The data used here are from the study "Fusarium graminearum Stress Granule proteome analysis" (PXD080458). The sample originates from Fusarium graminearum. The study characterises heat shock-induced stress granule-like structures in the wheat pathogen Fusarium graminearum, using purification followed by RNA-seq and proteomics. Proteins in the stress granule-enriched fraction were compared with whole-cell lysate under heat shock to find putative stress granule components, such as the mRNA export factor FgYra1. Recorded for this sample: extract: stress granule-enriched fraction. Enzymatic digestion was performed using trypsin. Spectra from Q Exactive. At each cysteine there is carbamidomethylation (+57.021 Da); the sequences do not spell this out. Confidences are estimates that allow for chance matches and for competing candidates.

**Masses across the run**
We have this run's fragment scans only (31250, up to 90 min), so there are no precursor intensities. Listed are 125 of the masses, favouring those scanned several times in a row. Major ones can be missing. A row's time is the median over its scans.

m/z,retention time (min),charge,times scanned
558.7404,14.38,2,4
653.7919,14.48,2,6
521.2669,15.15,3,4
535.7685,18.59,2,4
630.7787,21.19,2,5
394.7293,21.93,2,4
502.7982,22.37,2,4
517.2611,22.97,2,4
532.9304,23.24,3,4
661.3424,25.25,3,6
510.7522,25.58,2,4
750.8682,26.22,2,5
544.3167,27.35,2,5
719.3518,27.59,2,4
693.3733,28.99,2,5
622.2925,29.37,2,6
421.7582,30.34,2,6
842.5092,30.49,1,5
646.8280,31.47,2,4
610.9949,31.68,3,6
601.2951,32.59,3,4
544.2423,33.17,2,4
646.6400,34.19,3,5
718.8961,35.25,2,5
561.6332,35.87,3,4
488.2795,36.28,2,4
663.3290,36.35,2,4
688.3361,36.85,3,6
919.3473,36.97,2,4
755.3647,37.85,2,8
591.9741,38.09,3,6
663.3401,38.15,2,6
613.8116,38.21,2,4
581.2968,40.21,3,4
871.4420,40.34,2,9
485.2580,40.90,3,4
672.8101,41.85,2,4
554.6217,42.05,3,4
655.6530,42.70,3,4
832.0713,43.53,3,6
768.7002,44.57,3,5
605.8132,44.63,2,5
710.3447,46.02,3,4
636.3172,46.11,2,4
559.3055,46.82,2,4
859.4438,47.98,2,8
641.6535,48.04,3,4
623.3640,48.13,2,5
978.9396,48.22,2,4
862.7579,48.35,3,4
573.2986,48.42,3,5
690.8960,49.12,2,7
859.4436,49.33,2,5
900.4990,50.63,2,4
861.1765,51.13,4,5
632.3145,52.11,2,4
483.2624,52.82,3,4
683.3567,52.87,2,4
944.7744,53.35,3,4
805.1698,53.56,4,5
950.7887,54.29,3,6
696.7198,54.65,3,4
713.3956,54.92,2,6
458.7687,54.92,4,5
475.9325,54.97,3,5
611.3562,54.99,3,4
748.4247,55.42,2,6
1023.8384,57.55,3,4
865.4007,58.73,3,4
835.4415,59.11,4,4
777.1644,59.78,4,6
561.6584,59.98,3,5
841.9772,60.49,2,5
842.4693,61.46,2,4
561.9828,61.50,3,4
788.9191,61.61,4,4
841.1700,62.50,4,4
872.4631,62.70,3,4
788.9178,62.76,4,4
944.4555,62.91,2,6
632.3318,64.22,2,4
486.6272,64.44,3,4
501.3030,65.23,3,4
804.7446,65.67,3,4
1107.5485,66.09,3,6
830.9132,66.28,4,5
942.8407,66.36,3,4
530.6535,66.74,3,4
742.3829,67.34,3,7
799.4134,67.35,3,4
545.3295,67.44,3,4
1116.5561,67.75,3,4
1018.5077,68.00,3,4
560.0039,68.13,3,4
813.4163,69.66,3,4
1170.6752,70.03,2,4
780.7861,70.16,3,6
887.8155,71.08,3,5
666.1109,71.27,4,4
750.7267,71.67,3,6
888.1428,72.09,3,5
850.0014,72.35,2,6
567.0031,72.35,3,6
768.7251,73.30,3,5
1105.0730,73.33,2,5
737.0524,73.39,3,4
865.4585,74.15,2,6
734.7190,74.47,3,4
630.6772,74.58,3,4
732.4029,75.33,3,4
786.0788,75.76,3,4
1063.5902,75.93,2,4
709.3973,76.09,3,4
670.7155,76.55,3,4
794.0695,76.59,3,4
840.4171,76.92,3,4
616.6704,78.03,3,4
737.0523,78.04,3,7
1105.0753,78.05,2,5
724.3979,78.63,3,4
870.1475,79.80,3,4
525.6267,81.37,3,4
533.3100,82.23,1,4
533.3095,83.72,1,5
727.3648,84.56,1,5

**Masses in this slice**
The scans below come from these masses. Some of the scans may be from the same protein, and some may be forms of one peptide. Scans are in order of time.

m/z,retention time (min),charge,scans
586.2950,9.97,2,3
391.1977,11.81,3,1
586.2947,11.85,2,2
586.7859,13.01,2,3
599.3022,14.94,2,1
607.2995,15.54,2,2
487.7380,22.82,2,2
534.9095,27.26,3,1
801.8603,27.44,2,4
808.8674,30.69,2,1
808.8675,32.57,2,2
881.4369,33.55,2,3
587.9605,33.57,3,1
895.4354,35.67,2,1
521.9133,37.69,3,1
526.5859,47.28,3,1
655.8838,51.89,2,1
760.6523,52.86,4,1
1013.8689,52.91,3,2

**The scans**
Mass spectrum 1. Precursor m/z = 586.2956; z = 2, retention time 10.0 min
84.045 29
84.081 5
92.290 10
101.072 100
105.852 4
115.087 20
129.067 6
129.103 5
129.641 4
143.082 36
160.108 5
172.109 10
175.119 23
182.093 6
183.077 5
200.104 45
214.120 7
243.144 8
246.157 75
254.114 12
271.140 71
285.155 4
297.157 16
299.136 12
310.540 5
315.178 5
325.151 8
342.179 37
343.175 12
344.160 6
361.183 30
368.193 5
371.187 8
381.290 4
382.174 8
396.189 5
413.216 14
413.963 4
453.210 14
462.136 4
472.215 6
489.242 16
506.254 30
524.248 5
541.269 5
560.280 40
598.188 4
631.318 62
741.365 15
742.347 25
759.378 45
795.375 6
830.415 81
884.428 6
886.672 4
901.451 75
Putative IDs:
1. AAQAAQAAQDAR, 0.99
Fragment annotation: 84.045 [imm. Q-NH3], 101.072 [imm. Q], 115.087 [a2], 143.082 [b2], 172.109 [internal AQ-CO], 175.119 [y1], 200.104 [internal AQ], 243.144 [a3], 246.157 [y2], 254.114 [b3-NH3], 271.140 [b3], 325.151 [b4-NH3], 342.179 [b4], 343.175 [y3-H2O], 344.160 [y3-NH3], 361.183 [y3], 371.187 [y7-H2O²⁺], 396.189 [b5-NH3], 413.216 [b5], 472.215 [y4-NH3], 489.242 [y4], 506.254 [y10-H2O²⁺], 524.248 [b6-NH3], 560.280 [y5], 631.318 [y6], 741.365 [y7-H2O], 742.347 [y7-NH3], 759.378 [y7], 830.415 [y8], 884.428 [y9-NH3], 901.451 [y9]

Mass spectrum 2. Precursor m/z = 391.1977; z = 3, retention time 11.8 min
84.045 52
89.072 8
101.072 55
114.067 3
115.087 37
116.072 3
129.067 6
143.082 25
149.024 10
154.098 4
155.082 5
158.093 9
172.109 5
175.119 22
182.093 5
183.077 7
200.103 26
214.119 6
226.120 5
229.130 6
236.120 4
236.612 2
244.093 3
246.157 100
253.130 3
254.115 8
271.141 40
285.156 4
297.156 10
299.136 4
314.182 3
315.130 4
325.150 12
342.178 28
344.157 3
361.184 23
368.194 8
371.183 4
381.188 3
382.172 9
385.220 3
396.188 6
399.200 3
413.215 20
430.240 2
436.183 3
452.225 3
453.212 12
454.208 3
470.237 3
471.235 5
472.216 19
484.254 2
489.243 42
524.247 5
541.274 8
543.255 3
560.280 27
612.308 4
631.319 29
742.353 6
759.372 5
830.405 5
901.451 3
Same neutral mass as scan 1, at another charge, but 2 min later. Shared peaks include that scan's y1, y2, y3, y4, y5, y6, y7 and y9.
Putative IDs:
1. AAQAAQAAQDAR, 0.99
Fragment annotation: 84.045 [imm. Q-NH3], 101.072 [imm. Q], 115.087 [a2], 143.082 [b2], 158.093 [y1-NH3], 172.109 [internal AQ-CO], 175.119 [y1], 200.103 [internal AQ], 229.130 [y2-NH3], 236.120 [y4-H2O²⁺], 236.612 [y4-NH3²⁺], 244.093 [internal QD], 246.157 [y2], 253.130 [b3-H2O], 254.115 [b3-NH3], 271.141 [b3], 314.182 [a4], 315.130 [internal AQD], 325.150 [b4-NH3], 342.178 [b4], 344.157 [y3-NH3], 361.184 [y3], 371.183 [y7-H2O²⁺], 385.220 [a5], 396.188 [b5-NH3], 399.200 [internal QAAQ], 413.215 [b5], 471.235 [y4-H2O], 472.216 [y4-NH3], 489.243 [y4], 524.247 [b6-NH3], 541.274 [b6], 543.255 [y5-NH3], 560.280 [y5], 612.308 [b7], 631.319 [y6], 742.353 [y7-NH3], 759.372 [y7], 901.451 [y9]

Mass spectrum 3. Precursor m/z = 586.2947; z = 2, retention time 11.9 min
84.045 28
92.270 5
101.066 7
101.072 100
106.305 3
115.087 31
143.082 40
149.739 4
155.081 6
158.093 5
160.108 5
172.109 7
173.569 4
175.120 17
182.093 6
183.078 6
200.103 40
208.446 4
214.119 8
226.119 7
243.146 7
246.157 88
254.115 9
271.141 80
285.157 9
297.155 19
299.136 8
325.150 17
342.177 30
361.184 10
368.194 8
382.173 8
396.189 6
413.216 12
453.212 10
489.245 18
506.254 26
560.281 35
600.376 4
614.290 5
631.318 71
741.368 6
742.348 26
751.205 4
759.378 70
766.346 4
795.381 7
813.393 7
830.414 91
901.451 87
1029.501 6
Same precursor as scan 1, but 2 min later. Recurring here: scan 1's y2, y3, y4, y5, y6, y7, y8 and y9.
Putative IDs:
1. AAQAAQAAQDAR, 0.99
Fragment annotation: 84.045 [imm. Q-NH3], 101.072 [imm. Q], 115.087 [a2], 143.082 [b2], 158.093 [y1-NH3], 172.109 [internal AQ-CO], 175.120 [y1], 200.103 [internal AQ], 243.146 [a3], 246.157 [y2], 254.115 [b3-NH3], 271.141 [b3], 325.150 [b4-NH3], 342.177 [b4], 361.184 [y3], 396.189 [b5-NH3], 413.216 [b5], 489.245 [y4], 506.254 [y10-H2O²⁺], 560.281 [y5], 614.290 [y6-NH3], 631.318 [y6], 741.368 [y7-H2O], 742.348 [y7-NH3], 759.378 [y7], 813.393 [y8-NH3], 830.414 [y8], 901.451 [y9], 1029.501 [y10]

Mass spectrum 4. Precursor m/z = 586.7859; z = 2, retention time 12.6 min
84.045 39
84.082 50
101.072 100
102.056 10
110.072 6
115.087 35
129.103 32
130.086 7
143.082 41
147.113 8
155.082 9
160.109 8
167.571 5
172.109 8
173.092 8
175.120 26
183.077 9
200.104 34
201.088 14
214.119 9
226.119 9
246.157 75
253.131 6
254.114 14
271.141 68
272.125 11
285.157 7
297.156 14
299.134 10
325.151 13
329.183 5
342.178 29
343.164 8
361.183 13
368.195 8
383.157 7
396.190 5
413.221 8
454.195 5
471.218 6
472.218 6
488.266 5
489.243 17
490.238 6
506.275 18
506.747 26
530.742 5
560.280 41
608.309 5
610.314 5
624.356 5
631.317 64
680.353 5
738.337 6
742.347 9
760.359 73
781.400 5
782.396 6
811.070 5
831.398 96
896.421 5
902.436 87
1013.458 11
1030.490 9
Against scan 1, this peptide measures about 0.98 Da heavier. Shared peaks include that scan's b3, b4, y1, y2, y3, y4, y5 and y6. Shifted by that mass: that scan's y7 to 760.359, y8 to 831.398, y9 to 902.436.
Putative IDs:
1. AAQAAQ(deam)AAQDAR, 0.99
Fragment annotation: 84.045 [imm. Q-NH3], 101.072 [imm. Q], 115.087 [a2], 143.082 [b2], 172.109 [internal AQ-CO], 173.092 [internal AQ(deam)-CO], 175.120 [y1], 200.104 [internal AQ], 201.088 [internal AQ(deam)], 246.157 [y2], 253.131 [b3-H2O], 254.114 [b3-NH3], 271.141 [b3], 272.125 [internal AAQ(deam)], 325.151 [b4-NH3], 342.178 [b4], 343.164 [internal AAQ(deam)A], 361.183 [y3], 396.190 [b5-NH3], 472.218 [y4-NH3], 489.243 [y4], 506.747 [y10-H2O²⁺], 560.280 [y5], 631.317 [y6], 742.347 [y7-H2O], 760.359 [y7], 831.398 [y8], 902.436 [y9], 1013.458 [y10-NH3], 1030.490 [y10]

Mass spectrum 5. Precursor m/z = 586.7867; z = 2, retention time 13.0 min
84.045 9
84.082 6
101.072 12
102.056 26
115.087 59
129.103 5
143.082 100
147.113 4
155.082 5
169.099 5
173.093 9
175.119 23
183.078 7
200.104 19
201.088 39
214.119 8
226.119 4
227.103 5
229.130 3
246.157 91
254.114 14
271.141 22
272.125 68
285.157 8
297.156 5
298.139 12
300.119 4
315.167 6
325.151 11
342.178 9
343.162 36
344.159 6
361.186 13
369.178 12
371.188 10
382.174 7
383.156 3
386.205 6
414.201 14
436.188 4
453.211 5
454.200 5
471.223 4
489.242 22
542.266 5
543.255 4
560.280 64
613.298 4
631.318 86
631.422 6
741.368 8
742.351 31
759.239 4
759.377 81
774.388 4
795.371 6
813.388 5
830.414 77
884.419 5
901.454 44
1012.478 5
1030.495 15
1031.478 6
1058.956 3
The same precursor as scan 4 and at about the same time. A modification may sit on another residue here, which would move the fragments between the two sites. Shared peaks include scan 4's b2, y1, y2, y3, y4, y5, y6 and y10.
Putative IDs:
1. AAQ(deam)AAQAAQDAR, 0.99
Fragment annotation: 84.045 [imm. Q-NH3], 101.072 [imm. Q], 115.087 [a2], 143.082 [b2], 173.093 [internal AQ(deam)-CO], 175.119 [y1], 200.104 [internal AQ], 201.088 [internal AQ(deam)], 229.130 [y2-NH3], 246.157 [y2], 254.114 [b3-H2O], 271.141 [internal AAQ], 272.125 [b3], 315.167 [a4], 325.151 [b4-H2O], 342.178 [internal AAQA], 343.162 [b4], 344.159 [y3-NH3], 361.186 [y3], 371.188 [y7-H2O²⁺], 386.205 [a5], 414.201 [b5], 489.242 [y4], 543.255 [y5-NH3], 560.280 [y5], 613.298 [b7], 631.318 [y6], 741.368 [y7-H2O], 742.351 [y7-NH3], 759.377 [y7], 795.371 [b9-NH3], 813.388 [y8-NH3], 830.414 [y8], 884.419 [y9-NH3], 901.454 [y9], 1012.478 [y10-H2O], 1030.495 [y10]

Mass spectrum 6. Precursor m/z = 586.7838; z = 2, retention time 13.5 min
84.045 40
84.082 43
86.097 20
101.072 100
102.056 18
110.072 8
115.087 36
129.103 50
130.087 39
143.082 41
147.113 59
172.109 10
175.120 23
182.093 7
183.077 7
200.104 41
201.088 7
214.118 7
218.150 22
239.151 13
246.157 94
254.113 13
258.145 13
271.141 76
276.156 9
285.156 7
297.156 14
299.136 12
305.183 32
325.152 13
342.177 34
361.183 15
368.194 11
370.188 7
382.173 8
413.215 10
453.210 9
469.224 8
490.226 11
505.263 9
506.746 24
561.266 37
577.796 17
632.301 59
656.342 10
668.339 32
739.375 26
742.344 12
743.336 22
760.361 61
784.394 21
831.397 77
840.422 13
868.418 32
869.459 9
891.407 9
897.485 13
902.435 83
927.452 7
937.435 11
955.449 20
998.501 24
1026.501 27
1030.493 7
Same precursor as scan 4. A modification may sit on another residue here, which would move the fragments between the two sites. Shared peaks include scan 4's b4, y1, y2, y3, y7, y8, y9 and y10.
Putative IDs:
1. AAQAAQAAQ(deam)DAR, 0.99
Fragment annotation: 84.045 [imm. Q-NH3], 101.072 [imm. Q], 115.087 [a2], 143.082 [b2], 172.109 [internal AQ-CO], 175.120 [y1], 200.104 [internal AQ], 201.088 [internal AQ(deam)], 246.157 [y2], 254.113 [b3-NH3], 271.141 [b3], 325.152 [b4-NH3], 342.177 [b4], 361.183 [y3], 413.215 [b5], 490.226 [y4], 506.746 [y10-H2O²⁺], 561.266 [y5], 632.301 [y6], 742.344 [y7-H2O], 743.336 [y7-NH3], 760.361 [y7], 831.397 [y8], 902.435 [y9], 1030.493 [y10]

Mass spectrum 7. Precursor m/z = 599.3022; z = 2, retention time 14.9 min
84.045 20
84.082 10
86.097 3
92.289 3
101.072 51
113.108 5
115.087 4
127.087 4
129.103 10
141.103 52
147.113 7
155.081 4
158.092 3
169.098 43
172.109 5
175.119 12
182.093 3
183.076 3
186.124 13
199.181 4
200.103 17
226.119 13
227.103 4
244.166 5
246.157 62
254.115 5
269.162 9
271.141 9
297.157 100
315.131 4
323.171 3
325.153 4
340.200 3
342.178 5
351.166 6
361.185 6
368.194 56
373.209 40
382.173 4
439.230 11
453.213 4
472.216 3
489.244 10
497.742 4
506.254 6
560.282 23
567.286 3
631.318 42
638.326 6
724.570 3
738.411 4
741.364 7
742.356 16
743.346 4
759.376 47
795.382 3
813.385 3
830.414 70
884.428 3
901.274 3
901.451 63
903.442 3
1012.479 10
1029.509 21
Relative to scan 1, this peptide measures about 26.01 Da heavier. Shared peaks include scan 1's y2, y3, y4, y5, y6, y7, y8 and y9. Moved by the same mass: scan 1's b2 to 169.098, b3 to 297.157, b4 to 368.194, b5 to 439.230.
Putative IDs:
1. (+26)-AAQAAQAAQDAR, 0.85
Fragment annotation: 84.045 [imm. Q-NH3], 101.072 [imm. Q], 141.103 [a2], 158.092 [y1-NH3], 169.098 [b2], 172.109 [internal AQ-CO], 175.119 [y1], 200.103 [internal AQ], 246.157 [y2], 269.162 [a3], 271.141 [internal AQA], 297.157 [b3], 315.131 [internal AQD], 340.200 [a4], 342.178 [internal AQAA], 351.166 [b4-NH3], 361.185 [y3], 368.194 [b4], 439.230 [b5], 472.216 [y4-NH3], 489.244 [y4], 506.254 [y10-H2O²⁺], 560.282 [y5], 567.286 [b6], 631.318 [y6], 638.326 [b7], 741.364 [y7-H2O], 742.356 [y7-NH3], 759.376 [y7], 813.385 [y8-NH3], 830.414 [y8], 884.428 [y9-NH3], 901.451 [y9], 1012.479 [y10-NH3], 1029.509 [y10]

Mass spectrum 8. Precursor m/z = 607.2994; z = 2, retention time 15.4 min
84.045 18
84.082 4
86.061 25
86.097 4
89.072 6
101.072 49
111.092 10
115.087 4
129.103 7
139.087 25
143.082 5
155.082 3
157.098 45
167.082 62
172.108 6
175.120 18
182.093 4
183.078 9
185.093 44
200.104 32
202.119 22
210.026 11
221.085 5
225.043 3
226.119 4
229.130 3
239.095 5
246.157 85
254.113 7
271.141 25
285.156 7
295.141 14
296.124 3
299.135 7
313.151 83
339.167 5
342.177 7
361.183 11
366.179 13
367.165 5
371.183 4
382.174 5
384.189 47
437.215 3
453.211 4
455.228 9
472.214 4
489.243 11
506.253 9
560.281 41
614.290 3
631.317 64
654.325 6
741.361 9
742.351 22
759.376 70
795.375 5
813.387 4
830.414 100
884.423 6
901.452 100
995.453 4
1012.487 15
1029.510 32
Relative to scan 1, this peptide measures about 42.01 Da heavier. Shared peaks include scan 1's y2, y3, y4, y5, y6, y7, y8 and y9. Moved by the same mass: that scan's b2 to 185.093, b3 to 313.151, b4 to 384.189, b5 to 455.228.
Putative IDs:
1. (ac)-AAQAAQAAQDAR, 0.65
Fragment annotation: 84.045 [imm. Q-NH3], 86.061 [a1], 101.072 [imm. Q], 115.087 [internal AA-CO], 143.082 [internal AA], 157.098 [a2], 167.082 [b2-H2O], 172.108 [internal AQ-CO], 175.120 [y1], 185.093 [b2], 200.104 [internal AQ], 229.130 [y2-NH3], 246.157 [y2], 271.141 [internal AQA], 285.156 [a3], 295.141 [b3-H2O], 296.124 [b3-NH3], 313.151 [b3], 342.177 [internal AQAA], 361.183 [y3], 366.179 [b4-H2O], 367.165 [b4-NH3], 371.183 [y7-H2O²⁺], 384.189 [b4], 437.215 [b5-H2O], 455.228 [b5], 472.214 [y4-NH3], 489.243 [y4], 506.253 [y10-H2O²⁺], 560.281 [y5], 614.290 [y6-NH3], 631.317 [y6], 654.325 [b7], 741.361 [y7-H2O], 742.351 [y7-NH3], 759.376 [y7], 813.387 [y8-NH3], 830.414 [y8], 884.423 [y9-NH3], 901.452 [y9], 1012.487 [y10-NH3], 1029.510 [y10]

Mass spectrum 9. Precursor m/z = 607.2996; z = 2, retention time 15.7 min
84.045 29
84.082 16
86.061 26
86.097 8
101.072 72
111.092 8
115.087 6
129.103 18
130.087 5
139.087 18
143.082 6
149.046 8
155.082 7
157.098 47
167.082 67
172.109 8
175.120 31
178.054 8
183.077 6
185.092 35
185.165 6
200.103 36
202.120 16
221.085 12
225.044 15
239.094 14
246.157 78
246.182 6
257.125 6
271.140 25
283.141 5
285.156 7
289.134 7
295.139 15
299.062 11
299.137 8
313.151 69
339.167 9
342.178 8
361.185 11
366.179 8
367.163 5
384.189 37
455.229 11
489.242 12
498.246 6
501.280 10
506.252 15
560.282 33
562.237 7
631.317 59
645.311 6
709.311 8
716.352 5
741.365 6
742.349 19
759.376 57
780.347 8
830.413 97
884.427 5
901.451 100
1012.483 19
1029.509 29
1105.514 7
Compared with scan 1, the neutral mass is about 42.01 Da heavier. Shared peaks include scan 1's y2, y3, y4, y5, y6, y7, y8 and y9. Moved by the same mass: that scan's b2 to 185.092, b3 to 313.151, b4 to 384.189, b5 to 455.229.
Putative IDs:
1. (ac)-AAQAAQAAQDAR, 0.80
Fragment annotation: 84.045 [imm. Q-NH3], 86.061 [a1], 101.072 [imm. Q], 115.087 [internal AA-CO], 143.082 [internal AA], 157.098 [a2], 167.082 [b2-H2O], 172.109 [internal AQ-CO], 175.120 [y1], 185.092 [b2], 200.103 [internal AQ], 246.157 [y2], 271.140 [internal AQA], 285.156 [a3], 295.139 [b3-H2O], 313.151 [b3], 342.178 [internal AQAA], 361.185 [y3], 366.179 [b4-H2O], 367.163 [b4-NH3], 384.189 [b4], 455.229 [b5], 489.242 [y4], 506.252 [y10-H2O²⁺], 560.282 [y5], 631.317 [y6], 741.365 [y7-H2O], 742.349 [y7-NH3], 759.376 [y7], 830.413 [y8], 884.427 [y9-NH3], 901.451 [y9], 1012.483 [y10-NH3], 1029.509 [y10]

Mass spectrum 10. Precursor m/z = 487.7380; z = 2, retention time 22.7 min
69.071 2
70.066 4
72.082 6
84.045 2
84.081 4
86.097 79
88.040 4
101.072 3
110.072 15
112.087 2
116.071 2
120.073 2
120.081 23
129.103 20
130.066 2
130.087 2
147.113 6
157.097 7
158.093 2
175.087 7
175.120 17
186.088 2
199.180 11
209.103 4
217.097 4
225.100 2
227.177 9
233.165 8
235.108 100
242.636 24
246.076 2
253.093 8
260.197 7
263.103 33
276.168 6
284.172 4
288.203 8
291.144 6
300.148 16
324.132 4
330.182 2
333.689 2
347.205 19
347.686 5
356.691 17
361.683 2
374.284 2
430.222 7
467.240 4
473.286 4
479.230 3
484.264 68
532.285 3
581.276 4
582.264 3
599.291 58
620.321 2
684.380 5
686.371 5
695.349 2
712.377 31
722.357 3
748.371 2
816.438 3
Putative IDs:
1. DFIDHATR, 0.99
Fragment annotation: 86.097 [imm. L/I], 88.040 [a1], 110.072 [imm. H], 112.087 [imm. R-NH3], 120.081 [imm. F], 158.093 [y1-NH3], 175.120 [y1], 209.103 [internal HA], 225.100 [internal DH-CO], 235.108 [a2], 242.636 [y4²⁺], 253.093 [internal DH], 263.103 [b2], 276.168 [y2], 291.144 [y5-H2O²⁺], 300.148 [y5²⁺], 324.132 [internal DHA], 330.182 [y3-NH3], 347.205 [y3], 347.686 [y6-H2O²⁺], 356.691 [y6²⁺], 430.222 [y7²⁺], 467.240 [y4-NH3], 479.230 [p-NH3²⁺], 484.264 [y4], 581.276 [y5-H2O], 582.264 [y5-NH3], 599.291 [y5], 695.349 [y6-NH3], 712.377 [y6]

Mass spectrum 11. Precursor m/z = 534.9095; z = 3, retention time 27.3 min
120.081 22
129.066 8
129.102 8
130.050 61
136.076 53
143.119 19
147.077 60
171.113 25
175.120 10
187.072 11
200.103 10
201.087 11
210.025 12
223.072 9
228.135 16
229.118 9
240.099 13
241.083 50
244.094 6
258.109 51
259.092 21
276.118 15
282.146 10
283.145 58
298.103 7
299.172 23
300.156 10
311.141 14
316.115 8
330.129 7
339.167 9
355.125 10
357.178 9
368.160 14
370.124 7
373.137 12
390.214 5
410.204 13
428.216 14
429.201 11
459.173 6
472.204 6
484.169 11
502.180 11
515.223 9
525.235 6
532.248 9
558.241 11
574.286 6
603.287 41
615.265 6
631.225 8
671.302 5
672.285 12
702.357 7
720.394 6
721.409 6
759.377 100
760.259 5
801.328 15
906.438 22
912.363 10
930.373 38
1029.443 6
Putative IDs:
1. VAEEEGGEEVQAVEQ, 0.99
Fragment annotation: 129.066 [y1-H2O], 130.050 [y1-NH3], 143.119 [a2], 147.077 [y1], 171.113 [b2], 244.094 [internal EGG], 258.109 [y2-H2O], 259.092 [y2-NH3], 276.118 [y2], 282.146 [b3-H2O], 298.103 [internal EEG-H2O], 299.172 [internal VQA], 300.156 [b3], 316.115 [internal EEG], 330.129 [internal AEE], 357.178 [y3-H2O], 373.137 [internal EEGG], 428.216 [y4-H2O], 429.201 [b4], 459.173 [internal AEEE], 558.241 [b5], 574.286 [y5], 615.265 [b6], 672.285 [b7], 801.328 [b8], 912.363 [b9-H2O], 930.373 [b9], 1029.443 [b10]
Likely also present: YFGVANQDR, 2+, precursor 535.26. Ions: 175.120 [y1], 311.141 [b2], 368.160 [b3], 532.248 [y4], 603.287 [y5], 702.357 [y6], 759.377 [y7]

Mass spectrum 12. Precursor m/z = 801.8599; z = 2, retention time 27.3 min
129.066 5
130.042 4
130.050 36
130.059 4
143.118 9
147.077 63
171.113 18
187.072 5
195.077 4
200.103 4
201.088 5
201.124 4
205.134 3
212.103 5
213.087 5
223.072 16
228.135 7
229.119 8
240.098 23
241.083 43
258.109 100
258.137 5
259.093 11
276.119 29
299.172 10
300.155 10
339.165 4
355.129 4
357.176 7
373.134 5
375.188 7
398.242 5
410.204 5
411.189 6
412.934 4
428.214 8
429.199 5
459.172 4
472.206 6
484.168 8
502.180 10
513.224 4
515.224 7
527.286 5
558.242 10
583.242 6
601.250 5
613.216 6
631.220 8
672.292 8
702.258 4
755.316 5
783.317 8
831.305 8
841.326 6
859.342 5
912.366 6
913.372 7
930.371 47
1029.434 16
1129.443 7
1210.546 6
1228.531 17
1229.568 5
The same neutral mass as scan 11, at another charge and at about the same time. The peaks in common include that scan's b2, b3, b4, b5, b9, b10, y1 and y2.
Putative IDs:
1. VAEEEGGEEVQAVEQ, 0.99
Fragment annotation: 129.066 [y1-H2O], 130.050 [y1-NH3], 143.118 [a2], 147.077 [y1], 171.113 [b2], 187.072 [internal EG], 200.103 [internal QA], 201.088 [internal AE], 201.124 [internal EV-CO], 228.135 [internal VQ], 229.119 [internal EV], 258.109 [y2-H2O], 259.093 [y2-NH3], 276.119 [y2], 299.172 [internal VQA], 300.155 [b3], 357.176 [y3-H2O], 373.134 [internal EEGG], 375.188 [y3], 398.242 [internal VQAV], 411.189 [b4-H2O], 428.214 [y4-H2O], 429.199 [b4], 459.172 [internal AEEE], 558.242 [b5], 783.317 [b8-H2O], 912.366 [b9-H2O], 930.371 [b9], 1029.434 [b10], 1228.531 [b12]

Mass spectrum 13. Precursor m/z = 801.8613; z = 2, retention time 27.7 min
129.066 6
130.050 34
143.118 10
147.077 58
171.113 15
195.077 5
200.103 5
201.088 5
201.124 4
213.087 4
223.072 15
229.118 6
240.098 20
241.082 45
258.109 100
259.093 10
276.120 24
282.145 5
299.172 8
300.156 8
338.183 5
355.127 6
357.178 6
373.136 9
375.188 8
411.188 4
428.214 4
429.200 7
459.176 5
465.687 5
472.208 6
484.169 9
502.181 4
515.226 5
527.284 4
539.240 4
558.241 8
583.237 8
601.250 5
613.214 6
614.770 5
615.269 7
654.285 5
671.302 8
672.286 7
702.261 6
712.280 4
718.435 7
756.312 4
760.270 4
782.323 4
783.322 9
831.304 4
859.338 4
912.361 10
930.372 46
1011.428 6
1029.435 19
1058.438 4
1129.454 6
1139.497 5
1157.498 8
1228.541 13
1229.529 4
The same neutral mass as scan 11, at another charge and at about the same time. The peaks in common include scan 11's b4, b5, b6, b7, b9, b10, y1 and y2.
Putative IDs:
1. VAEEEGGEEVQAVEQ, 0.99
Fragment annotation: 129.066 [y1-H2O], 130.050 [y1-NH3], 143.118 [a2], 147.077 [y1], 171.113 [b2], 200.103 [internal QA], 201.088 [internal AE], 201.124 [internal EV-CO], 229.118 [internal EV], 258.109 [y2-H2O], 259.093 [y2-NH3], 276.120 [y2], 282.145 [b3-H2O], 299.172 [internal VQA], 300.156 [b3], 357.178 [y3-H2O], 373.136 [internal EEGG], 375.188 [y3], 411.188 [b4-H2O], 428.214 [y4-H2O], 429.200 [b4], 459.176 [internal AEEE], 558.241 [b5], 615.269 [b6], 672.286 [b7], 783.322 [b8-H2O], 912.361 [b9-H2O], 930.372 [b9], 1011.428 [b10-H2O], 1029.435 [b10], 1139.497 [b11-H2O], 1157.498 [b11], 1228.541 [b12]

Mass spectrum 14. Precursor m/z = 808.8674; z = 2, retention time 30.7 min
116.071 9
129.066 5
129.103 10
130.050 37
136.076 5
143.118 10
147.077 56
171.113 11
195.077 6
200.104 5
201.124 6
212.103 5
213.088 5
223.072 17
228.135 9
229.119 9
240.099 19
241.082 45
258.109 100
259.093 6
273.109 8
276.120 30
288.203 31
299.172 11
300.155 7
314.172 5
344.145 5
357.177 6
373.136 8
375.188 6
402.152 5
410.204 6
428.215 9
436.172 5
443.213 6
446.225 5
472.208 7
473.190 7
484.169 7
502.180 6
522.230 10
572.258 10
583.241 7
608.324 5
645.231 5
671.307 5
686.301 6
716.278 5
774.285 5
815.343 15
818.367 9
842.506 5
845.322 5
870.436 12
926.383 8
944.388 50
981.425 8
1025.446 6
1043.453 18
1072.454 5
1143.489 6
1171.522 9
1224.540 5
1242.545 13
Putative IDs:
1. VAE(me)EEGGEEVQAVEQ, 0.50
2. VAEE(me)EGGEEVQAVEQ, 0.40
Fragment annotation for the first candidate: 129.066 [y1-H2O], 130.050 [y1-NH3], 143.118 [a2], 147.077 [y1], 171.113 [b2], 200.104 [internal QA], 201.124 [internal EV-CO], 228.135 [internal VQ], 229.119 [internal EV], 258.109 [y2-H2O], 259.093 [y2-NH3], 273.109 [internal E(me)E], 276.120 [y2], 299.172 [internal VQA], 300.155 [internal AVE], 314.172 [b3], 344.145 [internal AE(me)E], 357.177 [y3-H2O], 373.136 [internal EEGG], 375.188 [y3], 402.152 [internal E(me)EE], 428.215 [y4-H2O], 443.213 [b4], 446.225 [y4], 473.190 [internal AE(me)EE], 572.258 [b5], 686.301 [b7], 815.343 [b8], 926.383 [b9-H2O], 944.388 [b9], 1025.446 [b10-H2O], 1043.453 [b10], 1171.522 [b11], 1224.540 [b12-H2O], 1242.545 [b12]

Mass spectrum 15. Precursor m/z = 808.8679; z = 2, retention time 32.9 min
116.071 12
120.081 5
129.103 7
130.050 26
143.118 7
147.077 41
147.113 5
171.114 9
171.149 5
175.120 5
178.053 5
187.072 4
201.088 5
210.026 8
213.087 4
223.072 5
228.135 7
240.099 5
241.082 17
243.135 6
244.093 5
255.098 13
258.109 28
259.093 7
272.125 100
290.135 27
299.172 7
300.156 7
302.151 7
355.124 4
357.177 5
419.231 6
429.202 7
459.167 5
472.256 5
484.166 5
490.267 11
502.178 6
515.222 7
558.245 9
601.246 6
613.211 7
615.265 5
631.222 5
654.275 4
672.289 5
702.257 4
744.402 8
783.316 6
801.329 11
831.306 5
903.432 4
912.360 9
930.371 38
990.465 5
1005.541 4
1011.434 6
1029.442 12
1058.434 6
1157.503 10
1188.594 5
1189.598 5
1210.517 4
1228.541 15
Compared with scan 13, the neutral mass is about 14.01 Da heavier. Recurring here: scan 13's b5, b6, b7, b9, b10, b11, b12 and y1. Shifted by that mass: that scan's y2 to 290.135.
Putative IDs:
1. VAEEEGGEEVQAVE(me)Q, 0.90
Fragment annotation: 130.050 [y1-NH3], 143.118 [a2], 147.077 [y1], 171.114 [b2], 187.072 [internal EG], 201.088 [internal AE], 228.135 [internal VQ], 241.082 [internal EE-H2O], 243.135 [internal VE(me)], 244.093 [internal EGG], 259.093 [internal EE], 272.125 [y2-H2O], 290.135 [y2], 299.172 [internal VQA], 300.156 [b3], 357.177 [internal EVQ], 429.202 [b4], 558.245 [b5], 615.265 [b6], 654.275 [b7-H2O], 672.289 [b7], 783.316 [b8-H2O], 801.329 [b8], 912.360 [b9-H2O], 930.371 [b9], 1011.434 [b10-H2O], 1029.442 [b10], 1157.503 [b11], 1210.517 [b12-H2O], 1228.541 [b12]

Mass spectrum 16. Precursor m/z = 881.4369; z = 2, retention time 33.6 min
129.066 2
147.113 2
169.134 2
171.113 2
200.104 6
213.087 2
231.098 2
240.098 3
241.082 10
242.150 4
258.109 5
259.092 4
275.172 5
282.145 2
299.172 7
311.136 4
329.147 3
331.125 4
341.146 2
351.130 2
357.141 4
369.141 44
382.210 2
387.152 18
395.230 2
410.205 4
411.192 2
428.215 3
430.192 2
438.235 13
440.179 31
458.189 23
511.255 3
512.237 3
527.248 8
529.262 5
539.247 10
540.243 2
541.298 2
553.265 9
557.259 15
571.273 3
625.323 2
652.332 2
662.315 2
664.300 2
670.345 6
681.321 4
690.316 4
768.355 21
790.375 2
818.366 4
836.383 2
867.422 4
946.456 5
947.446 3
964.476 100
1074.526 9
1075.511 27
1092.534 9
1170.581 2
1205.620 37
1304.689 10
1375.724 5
Putative IDs:
1. EEQAVLQPVSQDYGAK, 0.99
Fragment annotation: 129.066 [internal GA], 147.113 [y1], 171.113 [internal AV], 200.104 [internal QA], 231.098 [a2], 240.098 [internal EQ-H2O], 241.082 [b2-H2O], 242.150 [internal LQ], 258.109 [internal EQ], 259.092 [b2], 275.172 [y3], 299.172 [internal QAV], 311.136 [internal EQA-H2O], 329.147 [internal EQA], 331.125 [internal SQD], 369.141 [b3-H2O], 387.152 [b3], 428.215 [internal EQAV], 430.192 [a4], 438.235 [y4], 440.179 [b4-H2O], 458.189 [b4], 527.248 [internal PVSQD], 529.262 [a5], 539.247 [b5-H2O], 553.265 [y5], 557.259 [b5], 652.332 [b6-H2O], 664.300 [y6-NH3], 670.345 [b6], 681.321 [y6], 768.355 [y7], 867.422 [y8], 946.456 [y9-H2O], 947.446 [y9-NH3], 964.476 [y9], 1074.526 [y10-H2O], 1075.511 [y10-NH3], 1092.534 [y10], 1205.620 [y11], 1304.689 [y12], 1375.724 [y13]

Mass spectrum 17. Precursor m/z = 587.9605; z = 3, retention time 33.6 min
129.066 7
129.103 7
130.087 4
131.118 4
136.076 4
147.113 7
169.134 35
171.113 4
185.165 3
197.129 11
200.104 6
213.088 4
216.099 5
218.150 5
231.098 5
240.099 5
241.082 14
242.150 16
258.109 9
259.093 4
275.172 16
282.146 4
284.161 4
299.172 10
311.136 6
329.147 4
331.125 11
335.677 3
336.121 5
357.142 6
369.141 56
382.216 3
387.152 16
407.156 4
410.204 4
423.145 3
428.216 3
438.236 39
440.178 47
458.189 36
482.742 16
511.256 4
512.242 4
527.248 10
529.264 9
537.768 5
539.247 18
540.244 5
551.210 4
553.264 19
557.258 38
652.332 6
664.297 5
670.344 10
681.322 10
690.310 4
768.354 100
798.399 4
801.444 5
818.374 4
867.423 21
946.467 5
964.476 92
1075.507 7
Same neutral mass as scan 16, at another charge and at about the same time. Shared peaks include that scan's y1, y3, y4, y5, y6, y7, y8 and y9.
Putative IDs:
1. EEQAVLQPVSQDYGAK, 0.99
Fragment annotation: 129.066 [internal GA], 129.103 [y1-H2O], 130.087 [y1-NH3], 136.076 [imm. Y], 147.113 [y1], 169.134 [internal PV-CO], 171.113 [internal AV], 197.129 [internal PV], 200.104 [internal QA], 216.099 [internal SQ], 218.150 [y2], 231.098 [a2], 240.099 [internal EQ-H2O], 241.082 [b2-H2O], 242.150 [internal LQ], 258.109 [internal EQ], 259.093 [b2], 275.172 [y3], 284.161 [internal PVS], 299.172 [internal QAV], 311.136 [internal EQA-H2O], 329.147 [internal EQA], 331.125 [internal SQD], 336.121 [internal DYG], 369.141 [b3-H2O], 387.152 [b3], 407.156 [internal QDY], 428.216 [internal EQAV], 438.236 [y4], 440.178 [b4-H2O], 458.189 [b4], 482.742 [y9²⁺], 527.248 [internal PVSQD], 529.264 [a5], 537.768 [y10-H2O²⁺], 539.247 [b5-H2O], 553.264 [y5], 557.258 [b5], 652.332 [b6-H2O], 664.297 [y6-NH3], 670.344 [b6], 681.322 [y6], 690.310 [internal PVSQDY], 768.354 [y7], 798.399 [b7], 867.423 [y8], 946.467 [y9-H2O], 964.476 [y9], 1075.507 [y10-NH3]

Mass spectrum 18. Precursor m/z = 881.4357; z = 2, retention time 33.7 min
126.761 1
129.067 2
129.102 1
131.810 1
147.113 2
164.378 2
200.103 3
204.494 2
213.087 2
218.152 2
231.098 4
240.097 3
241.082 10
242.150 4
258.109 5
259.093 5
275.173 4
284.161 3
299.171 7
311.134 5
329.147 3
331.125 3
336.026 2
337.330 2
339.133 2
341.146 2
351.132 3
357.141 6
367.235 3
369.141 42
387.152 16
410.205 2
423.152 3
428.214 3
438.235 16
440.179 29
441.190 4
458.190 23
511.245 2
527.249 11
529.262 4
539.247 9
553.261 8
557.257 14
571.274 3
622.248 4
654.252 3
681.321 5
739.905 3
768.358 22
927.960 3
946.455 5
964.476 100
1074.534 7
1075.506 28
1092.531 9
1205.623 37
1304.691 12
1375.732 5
The same precursor as scan 16 and at about the same time. The peaks in common include that scan's y5, y6, y7, y9, y10, y11, y12 and y13.
Putative IDs:
1. EEQAVLQPVSQDYGAK, 0.99
Fragment annotation: 129.067 [internal GA], 129.102 [y1-H2O], 147.113 [y1], 200.103 [internal QA], 218.152 [y2], 231.098 [a2], 240.097 [internal EQ-H2O], 241.082 [b2-H2O], 242.150 [internal LQ], 258.109 [internal EQ], 259.093 [b2], 275.173 [y3], 284.161 [internal PVS], 299.171 [internal QAV], 311.134 [internal EQA-H2O], 329.147 [internal EQA], 331.125 [internal SQD], 369.141 [b3-H2O], 387.152 [b3], 428.214 [internal EQAV], 438.235 [y4], 440.179 [b4-H2O], 458.190 [b4], 527.249 [internal PVSQD], 529.262 [a5], 539.247 [b5-H2O], 553.261 [y5], 557.257 [b5], 681.321 [y6], 768.358 [y7], 946.455 [y9-H2O], 964.476 [y9], 1074.534 [y10-H2O], 1075.506 [y10-NH3], 1092.531 [y10], 1205.623 [y11], 1304.691 [y12], 1375.732 [y13]

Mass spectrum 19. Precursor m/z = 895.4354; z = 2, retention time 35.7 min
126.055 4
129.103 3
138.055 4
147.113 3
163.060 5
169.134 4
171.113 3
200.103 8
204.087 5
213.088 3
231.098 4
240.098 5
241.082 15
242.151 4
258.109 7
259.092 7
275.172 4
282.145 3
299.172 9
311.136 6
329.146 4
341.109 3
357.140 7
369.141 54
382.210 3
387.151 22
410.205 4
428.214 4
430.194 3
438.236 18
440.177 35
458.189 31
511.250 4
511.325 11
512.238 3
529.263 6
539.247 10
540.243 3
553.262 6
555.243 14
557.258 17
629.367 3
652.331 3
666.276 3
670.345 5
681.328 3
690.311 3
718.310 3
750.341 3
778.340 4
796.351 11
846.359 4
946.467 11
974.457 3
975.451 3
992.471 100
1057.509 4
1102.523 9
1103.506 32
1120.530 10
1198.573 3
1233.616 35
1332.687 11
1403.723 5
Compared with scan 17, the neutral mass is about 28.00 Da heavier. The peaks in common include that scan's b4, b5, b6, y1, y3, y4, y5 and y6. Shifted by that mass: that scan's y7 to 796.351, y9 to 992.471.
Putative IDs:
1. EEQAVLQPVS(fo)QDYGAK, 0.90
Fragment annotation: 129.103 [y1-H2O], 147.113 [y1], 171.113 [internal AV], 200.103 [internal QA], 231.098 [a2], 240.098 [internal EQ-H2O], 241.082 [b2-H2O], 242.151 [internal LQ], 258.109 [internal EQ], 259.092 [b2], 275.172 [y3], 299.172 [internal QAV], 311.136 [internal EQA-H2O], 329.146 [internal EQA], 369.141 [b3-H2O], 387.151 [b3], 428.214 [internal EQAV], 430.194 [a4], 438.236 [y4], 440.177 [b4-H2O], 458.189 [b4], 529.263 [a5], 539.247 [b5-H2O], 553.262 [y5], 555.243 [internal PVS(fo)QD], 557.258 [b5], 652.331 [b6-H2O], 670.345 [b6], 681.328 [y6], 718.310 [internal PVS(fo)QDY], 778.340 [y7-H2O], 796.351 [y7], 974.457 [y9-H2O], 975.451 [y9-NH3], 992.471 [y9], 1102.523 [y10-H2O], 1103.506 [y10-NH3], 1120.530 [y10], 1233.616 [y11], 1332.687 [y12], 1403.723 [y13]

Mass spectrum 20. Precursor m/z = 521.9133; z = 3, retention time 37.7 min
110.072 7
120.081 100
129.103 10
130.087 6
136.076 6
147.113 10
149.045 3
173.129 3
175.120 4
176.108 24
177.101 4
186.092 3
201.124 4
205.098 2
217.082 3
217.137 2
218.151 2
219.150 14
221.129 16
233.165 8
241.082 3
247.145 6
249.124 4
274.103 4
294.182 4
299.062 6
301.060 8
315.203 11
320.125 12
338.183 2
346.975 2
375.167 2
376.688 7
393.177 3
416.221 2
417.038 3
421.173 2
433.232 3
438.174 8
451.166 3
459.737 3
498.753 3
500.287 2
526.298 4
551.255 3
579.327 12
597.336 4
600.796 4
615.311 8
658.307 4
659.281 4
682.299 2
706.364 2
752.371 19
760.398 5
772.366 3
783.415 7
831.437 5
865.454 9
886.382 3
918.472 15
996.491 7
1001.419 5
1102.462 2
Putative IDs:
1. FTDGFMIHS(fo)GQPAK, 0.90
Fragment annotation: 110.072 [imm. H], 120.081 [imm. F], 129.103 [y1-H2O], 130.087 [y1-NH3], 147.113 [y1], 177.101 [internal GF-CO], 201.124 [y2-NH3], 205.098 [internal GF], 217.082 [internal TD], 218.151 [y2], 221.129 [a2], 249.124 [b2], 274.103 [internal TDG], 315.203 [y3], 320.125 [internal DGF], 376.688 [y7²⁺], 393.177 [a4], 421.173 [b4], 433.232 [y8²⁺], 438.174 [internal HS(fo)GQ], 451.166 [internal DGFM], 498.753 [y9²⁺], 500.287 [y5], 600.796 [y11²⁺], 615.311 [y6], 658.307 [y12²⁺], 752.371 [y7], 865.454 [y8], 996.491 [y9]

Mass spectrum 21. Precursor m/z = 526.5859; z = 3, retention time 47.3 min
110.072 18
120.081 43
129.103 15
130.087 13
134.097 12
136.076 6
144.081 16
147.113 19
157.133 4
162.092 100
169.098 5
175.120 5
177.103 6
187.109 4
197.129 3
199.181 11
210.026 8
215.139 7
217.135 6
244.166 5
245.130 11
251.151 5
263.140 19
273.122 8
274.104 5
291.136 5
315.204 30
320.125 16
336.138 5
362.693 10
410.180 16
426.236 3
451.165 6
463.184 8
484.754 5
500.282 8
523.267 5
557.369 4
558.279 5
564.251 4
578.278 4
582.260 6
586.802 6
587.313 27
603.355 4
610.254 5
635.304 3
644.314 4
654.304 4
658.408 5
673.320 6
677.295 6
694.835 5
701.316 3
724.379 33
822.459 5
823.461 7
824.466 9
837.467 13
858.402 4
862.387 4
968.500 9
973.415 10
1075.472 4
Against scan 20, this peptide measures about 14.02 Da heavier. Recurring here: scan 20's y1, y3 and y5.
Putative IDs:
1. (ac)-FTDGFMIHSGQPAK, 0.85
Fragment annotation: 110.072 [imm. H], 120.081 [imm. F], 129.103 [y1-H2O], 130.087 [y1-NH3], 147.113 [y1], 162.092 [a1], 169.098 [internal PA], 251.151 [internal IH], 263.140 [a2], 273.122 [b2-H2O], 274.104 [internal TDG], 291.136 [b2], 315.204 [y3], 320.125 [internal DGF], 336.138 [internal GFM], 362.693 [y7²⁺], 410.180 [internal HSGQ], 426.236 [y4-NH3], 451.165 [internal DGFM], 463.184 [b4], 484.754 [y9²⁺], 500.282 [y5], 578.278 [y11-NH3²⁺], 582.260 [a5], 586.802 [y11²⁺], 587.313 [y6], 610.254 [b5], 635.304 [y12-H2O²⁺], 644.314 [y12²⁺], 694.835 [y13²⁺], 724.379 [y7], 837.467 [y8], 968.500 [y9], 973.415 [b8-H2O]

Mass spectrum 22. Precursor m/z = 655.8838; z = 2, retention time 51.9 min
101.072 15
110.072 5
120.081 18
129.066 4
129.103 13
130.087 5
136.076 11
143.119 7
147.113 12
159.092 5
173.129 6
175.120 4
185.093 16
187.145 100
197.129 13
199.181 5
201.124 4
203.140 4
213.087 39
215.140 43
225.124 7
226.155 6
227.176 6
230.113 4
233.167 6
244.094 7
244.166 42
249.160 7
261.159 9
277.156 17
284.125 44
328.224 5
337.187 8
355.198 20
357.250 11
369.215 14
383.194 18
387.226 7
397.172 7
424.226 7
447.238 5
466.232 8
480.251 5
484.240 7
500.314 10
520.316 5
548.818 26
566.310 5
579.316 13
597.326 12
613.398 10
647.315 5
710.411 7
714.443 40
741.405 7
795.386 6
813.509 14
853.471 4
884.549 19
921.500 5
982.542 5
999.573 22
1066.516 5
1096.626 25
Putative IDs:
1. TLPDAVTIIE(me)PK, 0.90
Fragment annotation: 129.103 [y1-H2O], 130.087 [y1-NH3], 147.113 [y1], 173.129 [internal VT-CO], 185.093 [internal PD-CO], 187.145 [a2], 197.129 [b2-H2O], 199.181 [internal II-CO], 201.124 [internal VT], 213.087 [internal PD], 215.140 [b2], 226.155 [y2-H2O], 227.176 [internal II], 244.166 [y2], 284.125 [internal PDA], 328.224 [internal TII], 369.215 [y3-H2O], 383.194 [internal PDAV], 387.226 [y3], 480.251 [b5-H2O], 484.240 [internal PDAVT], 500.314 [y4], 548.818 [y10²⁺], 579.316 [b6-H2O], 597.326 [b6], 613.398 [y5], 714.443 [y6], 813.509 [y7], 884.549 [y8], 982.542 [y9-NH3], 999.573 [y9], 1096.626 [y10]

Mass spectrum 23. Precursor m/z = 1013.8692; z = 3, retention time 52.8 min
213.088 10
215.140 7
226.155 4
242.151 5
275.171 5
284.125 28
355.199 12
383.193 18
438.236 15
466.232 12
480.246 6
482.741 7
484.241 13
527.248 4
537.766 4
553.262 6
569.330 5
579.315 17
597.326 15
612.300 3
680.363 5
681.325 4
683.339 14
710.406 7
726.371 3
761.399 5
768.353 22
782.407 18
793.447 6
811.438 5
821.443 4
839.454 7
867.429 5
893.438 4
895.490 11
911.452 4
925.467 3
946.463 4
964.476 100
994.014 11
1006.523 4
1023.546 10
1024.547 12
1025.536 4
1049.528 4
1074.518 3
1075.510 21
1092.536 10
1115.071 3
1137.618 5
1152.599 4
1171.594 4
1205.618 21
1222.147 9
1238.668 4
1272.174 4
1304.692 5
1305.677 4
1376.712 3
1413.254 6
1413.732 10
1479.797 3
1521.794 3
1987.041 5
Relative to scan 17, the neutral mass is about 1277.73 Da heavier. The peaks in common include that scan's y3, y4, y5, y6, y7, y8, y9 and y9²⁺.
Putative IDs:
1. TLPDAVTIIEPKEEQAVLQPVSQDYGAK, 0.99
Fragment annotation: 213.088 [internal PD], 215.140 [b2], 226.155 [internal PK], 242.151 [internal LQ], 275.171 [y3], 284.125 [internal PDA], 355.199 [internal EPK], 383.193 [internal PDAV], 438.236 [y4], 480.246 [b5-H2O], 482.741 [y9²⁺], 484.241 [internal EPKE], 527.248 [internal PVSQD], 537.766 [y10-H2O²⁺], 553.262 [y5], 569.330 [a6], 579.315 [b6-H2O], 597.326 [b6], 612.300 [internal PKEEQ], 680.363 [b7-H2O], 681.325 [y6], 683.339 [internal PKEEQA], 768.353 [y7], 793.447 [b8-H2O], 867.429 [y8], 946.463 [y9-H2O], 964.476 [y9], 994.014 [y18²⁺], 1049.528 [y19-H2O²⁺], 1074.518 [y10-H2O], 1075.510 [y10-NH3], 1092.536 [y10], 1115.071 [y20²⁺], 1205.618 [y11], 1222.147 [y22²⁺], 1304.692 [y12], 1413.254 [y26²⁺], 1987.041 [y18]

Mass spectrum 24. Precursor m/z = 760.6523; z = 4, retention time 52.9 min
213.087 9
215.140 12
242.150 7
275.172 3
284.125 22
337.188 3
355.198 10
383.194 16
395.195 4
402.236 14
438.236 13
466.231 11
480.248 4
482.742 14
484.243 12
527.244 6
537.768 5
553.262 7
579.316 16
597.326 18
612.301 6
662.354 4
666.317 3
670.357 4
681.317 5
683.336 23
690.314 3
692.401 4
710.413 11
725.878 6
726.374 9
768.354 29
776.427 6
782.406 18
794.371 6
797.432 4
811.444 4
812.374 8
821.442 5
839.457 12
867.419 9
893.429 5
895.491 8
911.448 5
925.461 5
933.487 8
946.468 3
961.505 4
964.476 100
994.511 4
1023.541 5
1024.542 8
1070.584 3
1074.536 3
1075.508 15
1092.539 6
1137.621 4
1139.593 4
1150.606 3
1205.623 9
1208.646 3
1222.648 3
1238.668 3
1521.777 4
Same neutral mass as scan 23, in a different charge state and at about the same time. Shared peaks include that scan's y5, y6, y7, y8, y9, y9²⁺, y10 and y11.
Putative IDs:
1. TLPDAVTIIEPKEEQAVLQPVSQDYGAK, 0.80
2. TLPDAVITIEPKEEQAVLQPVSQDYGAK, 0.05
Fragment annotation for the first candidate: 213.087 [internal PD], 215.140 [b2], 242.150 [internal LQ], 275.172 [y3], 284.125 [internal PDA], 337.188 [internal EPK-H2O], 355.198 [internal EPK], 383.194 [internal PDAV], 438.236 [y4], 480.248 [b5-H2O], 482.742 [y9²⁺], 484.243 [internal EPKE], 527.244 [internal PVSQD], 537.768 [y10-H2O²⁺], 553.262 [y5], 579.316 [b6-H2O], 597.326 [b6], 612.301 [internal PKEEQ], 681.317 [y6], 683.336 [internal PKEEQA], 690.314 [internal PVSQDY], 768.354 [y7], 867.419 [y8], 946.468 [y9-H2O], 964.476 [y9], 1074.536 [y10-H2O], 1075.508 [y10-NH3], 1092.539 [y10], 1205.623 [y11]

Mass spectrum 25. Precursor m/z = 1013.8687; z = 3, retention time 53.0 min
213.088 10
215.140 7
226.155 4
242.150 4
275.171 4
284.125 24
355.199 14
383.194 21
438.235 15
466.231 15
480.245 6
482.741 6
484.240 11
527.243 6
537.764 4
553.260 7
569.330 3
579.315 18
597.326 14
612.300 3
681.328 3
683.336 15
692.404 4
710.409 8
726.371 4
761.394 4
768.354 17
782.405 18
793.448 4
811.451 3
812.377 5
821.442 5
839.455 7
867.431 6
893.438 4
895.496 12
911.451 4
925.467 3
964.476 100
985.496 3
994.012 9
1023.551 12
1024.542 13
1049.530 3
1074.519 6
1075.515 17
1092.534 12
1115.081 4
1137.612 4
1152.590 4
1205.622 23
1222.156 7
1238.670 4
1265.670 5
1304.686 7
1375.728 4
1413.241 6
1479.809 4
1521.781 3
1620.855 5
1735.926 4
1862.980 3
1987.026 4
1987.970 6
Same precursor as scan 23 and at about the same time. The peaks in common include scan 23's y10, y11, y12, y18, y18²⁺, y20²⁺, y22²⁺ and y26²⁺.
Putative IDs:
1. TLPDAVTIIEPKEEQAVLQPVSQDYGAK, 0.95
Fragment annotation: 213.088 [internal PD], 215.140 [b2], 226.155 [internal PK], 242.150 [internal LQ], 275.171 [y3], 284.125 [internal PDA], 355.199 [internal EPK], 383.194 [internal PDAV], 438.235 [y4], 480.245 [b5-H2O], 482.741 [y9²⁺], 484.240 [internal EPKE], 537.764 [y10-H2O²⁺], 553.260 [y5], 569.330 [a6], 579.315 [b6-H2O], 597.326 [b6], 612.300 [internal PKEEQ], 681.328 [y6], 683.336 [internal PKEEQA], 768.354 [y7], 793.448 [b8-H2O], 811.451 [b8], 867.431 [y8], 964.476 [y9], 985.496 [y18-NH3²⁺], 994.012 [y18²⁺], 1049.530 [y19-H2O²⁺], 1074.519 [y10-H2O], 1075.515 [y10-NH3], 1092.534 [y10], 1115.081 [y20²⁺], 1205.622 [y11], 1222.156 [y22²⁺], 1304.686 [y12], 1375.728 [y13], 1413.241 [y26²⁺], 1735.926 [b16], 1987.026 [y18]

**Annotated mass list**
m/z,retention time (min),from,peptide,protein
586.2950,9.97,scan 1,AAQAAQAAQDAR,40S ribosomal protein S3 (A0A2H3HTA7)
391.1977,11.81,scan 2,AAQAAQAAQDAR,40S ribosomal protein S3 (A0A2H3HTA7)
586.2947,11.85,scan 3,AAQAAQAAQDAR,40S ribosomal protein S3 (A0A2H3HTA7)
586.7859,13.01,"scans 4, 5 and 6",AAQ(deam)AAQAAQDAR,40S ribosomal protein S3 (A0A2H3HTA7)
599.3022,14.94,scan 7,(+26)-AAQAAQAAQDAR,40S ribosomal protein S3 (A0A2H3HTA7)
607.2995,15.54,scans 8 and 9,(ac)-AAQAAQAAQDAR (uncertain),"40S ribosomal protein S3 (A0A2H3HTA7), if the peptide is right"
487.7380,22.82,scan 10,DFIDHATR,40S ribosomal protein S3 (A0A2H3HTA7)
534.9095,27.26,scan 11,VAEEEGGEEVQAVEQ,40S ribosomal protein S3 (A0A2H3HTA7)
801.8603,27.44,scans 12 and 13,VAEEEGGEEVQAVEQ,40S ribosomal protein S3 (A0A2H3HTA7)
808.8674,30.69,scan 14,VAE(me)EEGGEEVQAVEQ (site uncertain),40S ribosomal protein S3 (A0A2H3HTA7)
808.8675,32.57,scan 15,VAEEEGGEEVQAVE(me)Q,40S ribosomal protein S3 (A0A2H3HTA7)
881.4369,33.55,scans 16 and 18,EEQAVLQPVSQDYGAK,40S ribosomal protein S3 (A0A2H3HTA7)
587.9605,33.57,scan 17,EEQAVLQPVSQDYGAK,40S ribosomal protein S3 (A0A2H3HTA7)
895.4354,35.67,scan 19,EEQAVLQPVS(fo)QDYGAK,40S ribosomal protein S3 (A0A2H3HTA7)
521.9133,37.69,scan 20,FTDGFMIHS(fo)GQPAK,40S ribosomal protein S3 (A0A2H3HTA7)
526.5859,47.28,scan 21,(ac)-FTDGFMIHSGQPAK,40S ribosomal protein S3 (A0A2H3HTA7)
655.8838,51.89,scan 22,TLPDAVTIIE(me)PK,40S ribosomal protein S3 (A0A2H3HTA7)
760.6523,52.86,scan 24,TLPDAVTIIEPKEEQAVLQPVSQDYGAK (uncertain),"40S ribosomal protein S3 (A0A2H3HTA7), if the peptide is right"
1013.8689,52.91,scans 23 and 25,TLPDAVTIIEPKEEQAVLQPVSQDYGAK,40S ribosomal protein S3 (A0A2H3HTA7)

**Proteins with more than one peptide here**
- Scans 1, 2, 3, 4, 5, 6, 7, 10, 11, 12, 13, 14, 15, 16, 17, 18, 19, 20, 21, 22, 23 and 25: 7 peptides of 40S ribosomal protein S3 (FUG_LOCUS465452, A0A2H3HTA7, Gibberella zeae). These scans cover residues 155-176 and 206-260 of its 260 residues. Scans 8, 9 and 24 may belong here too.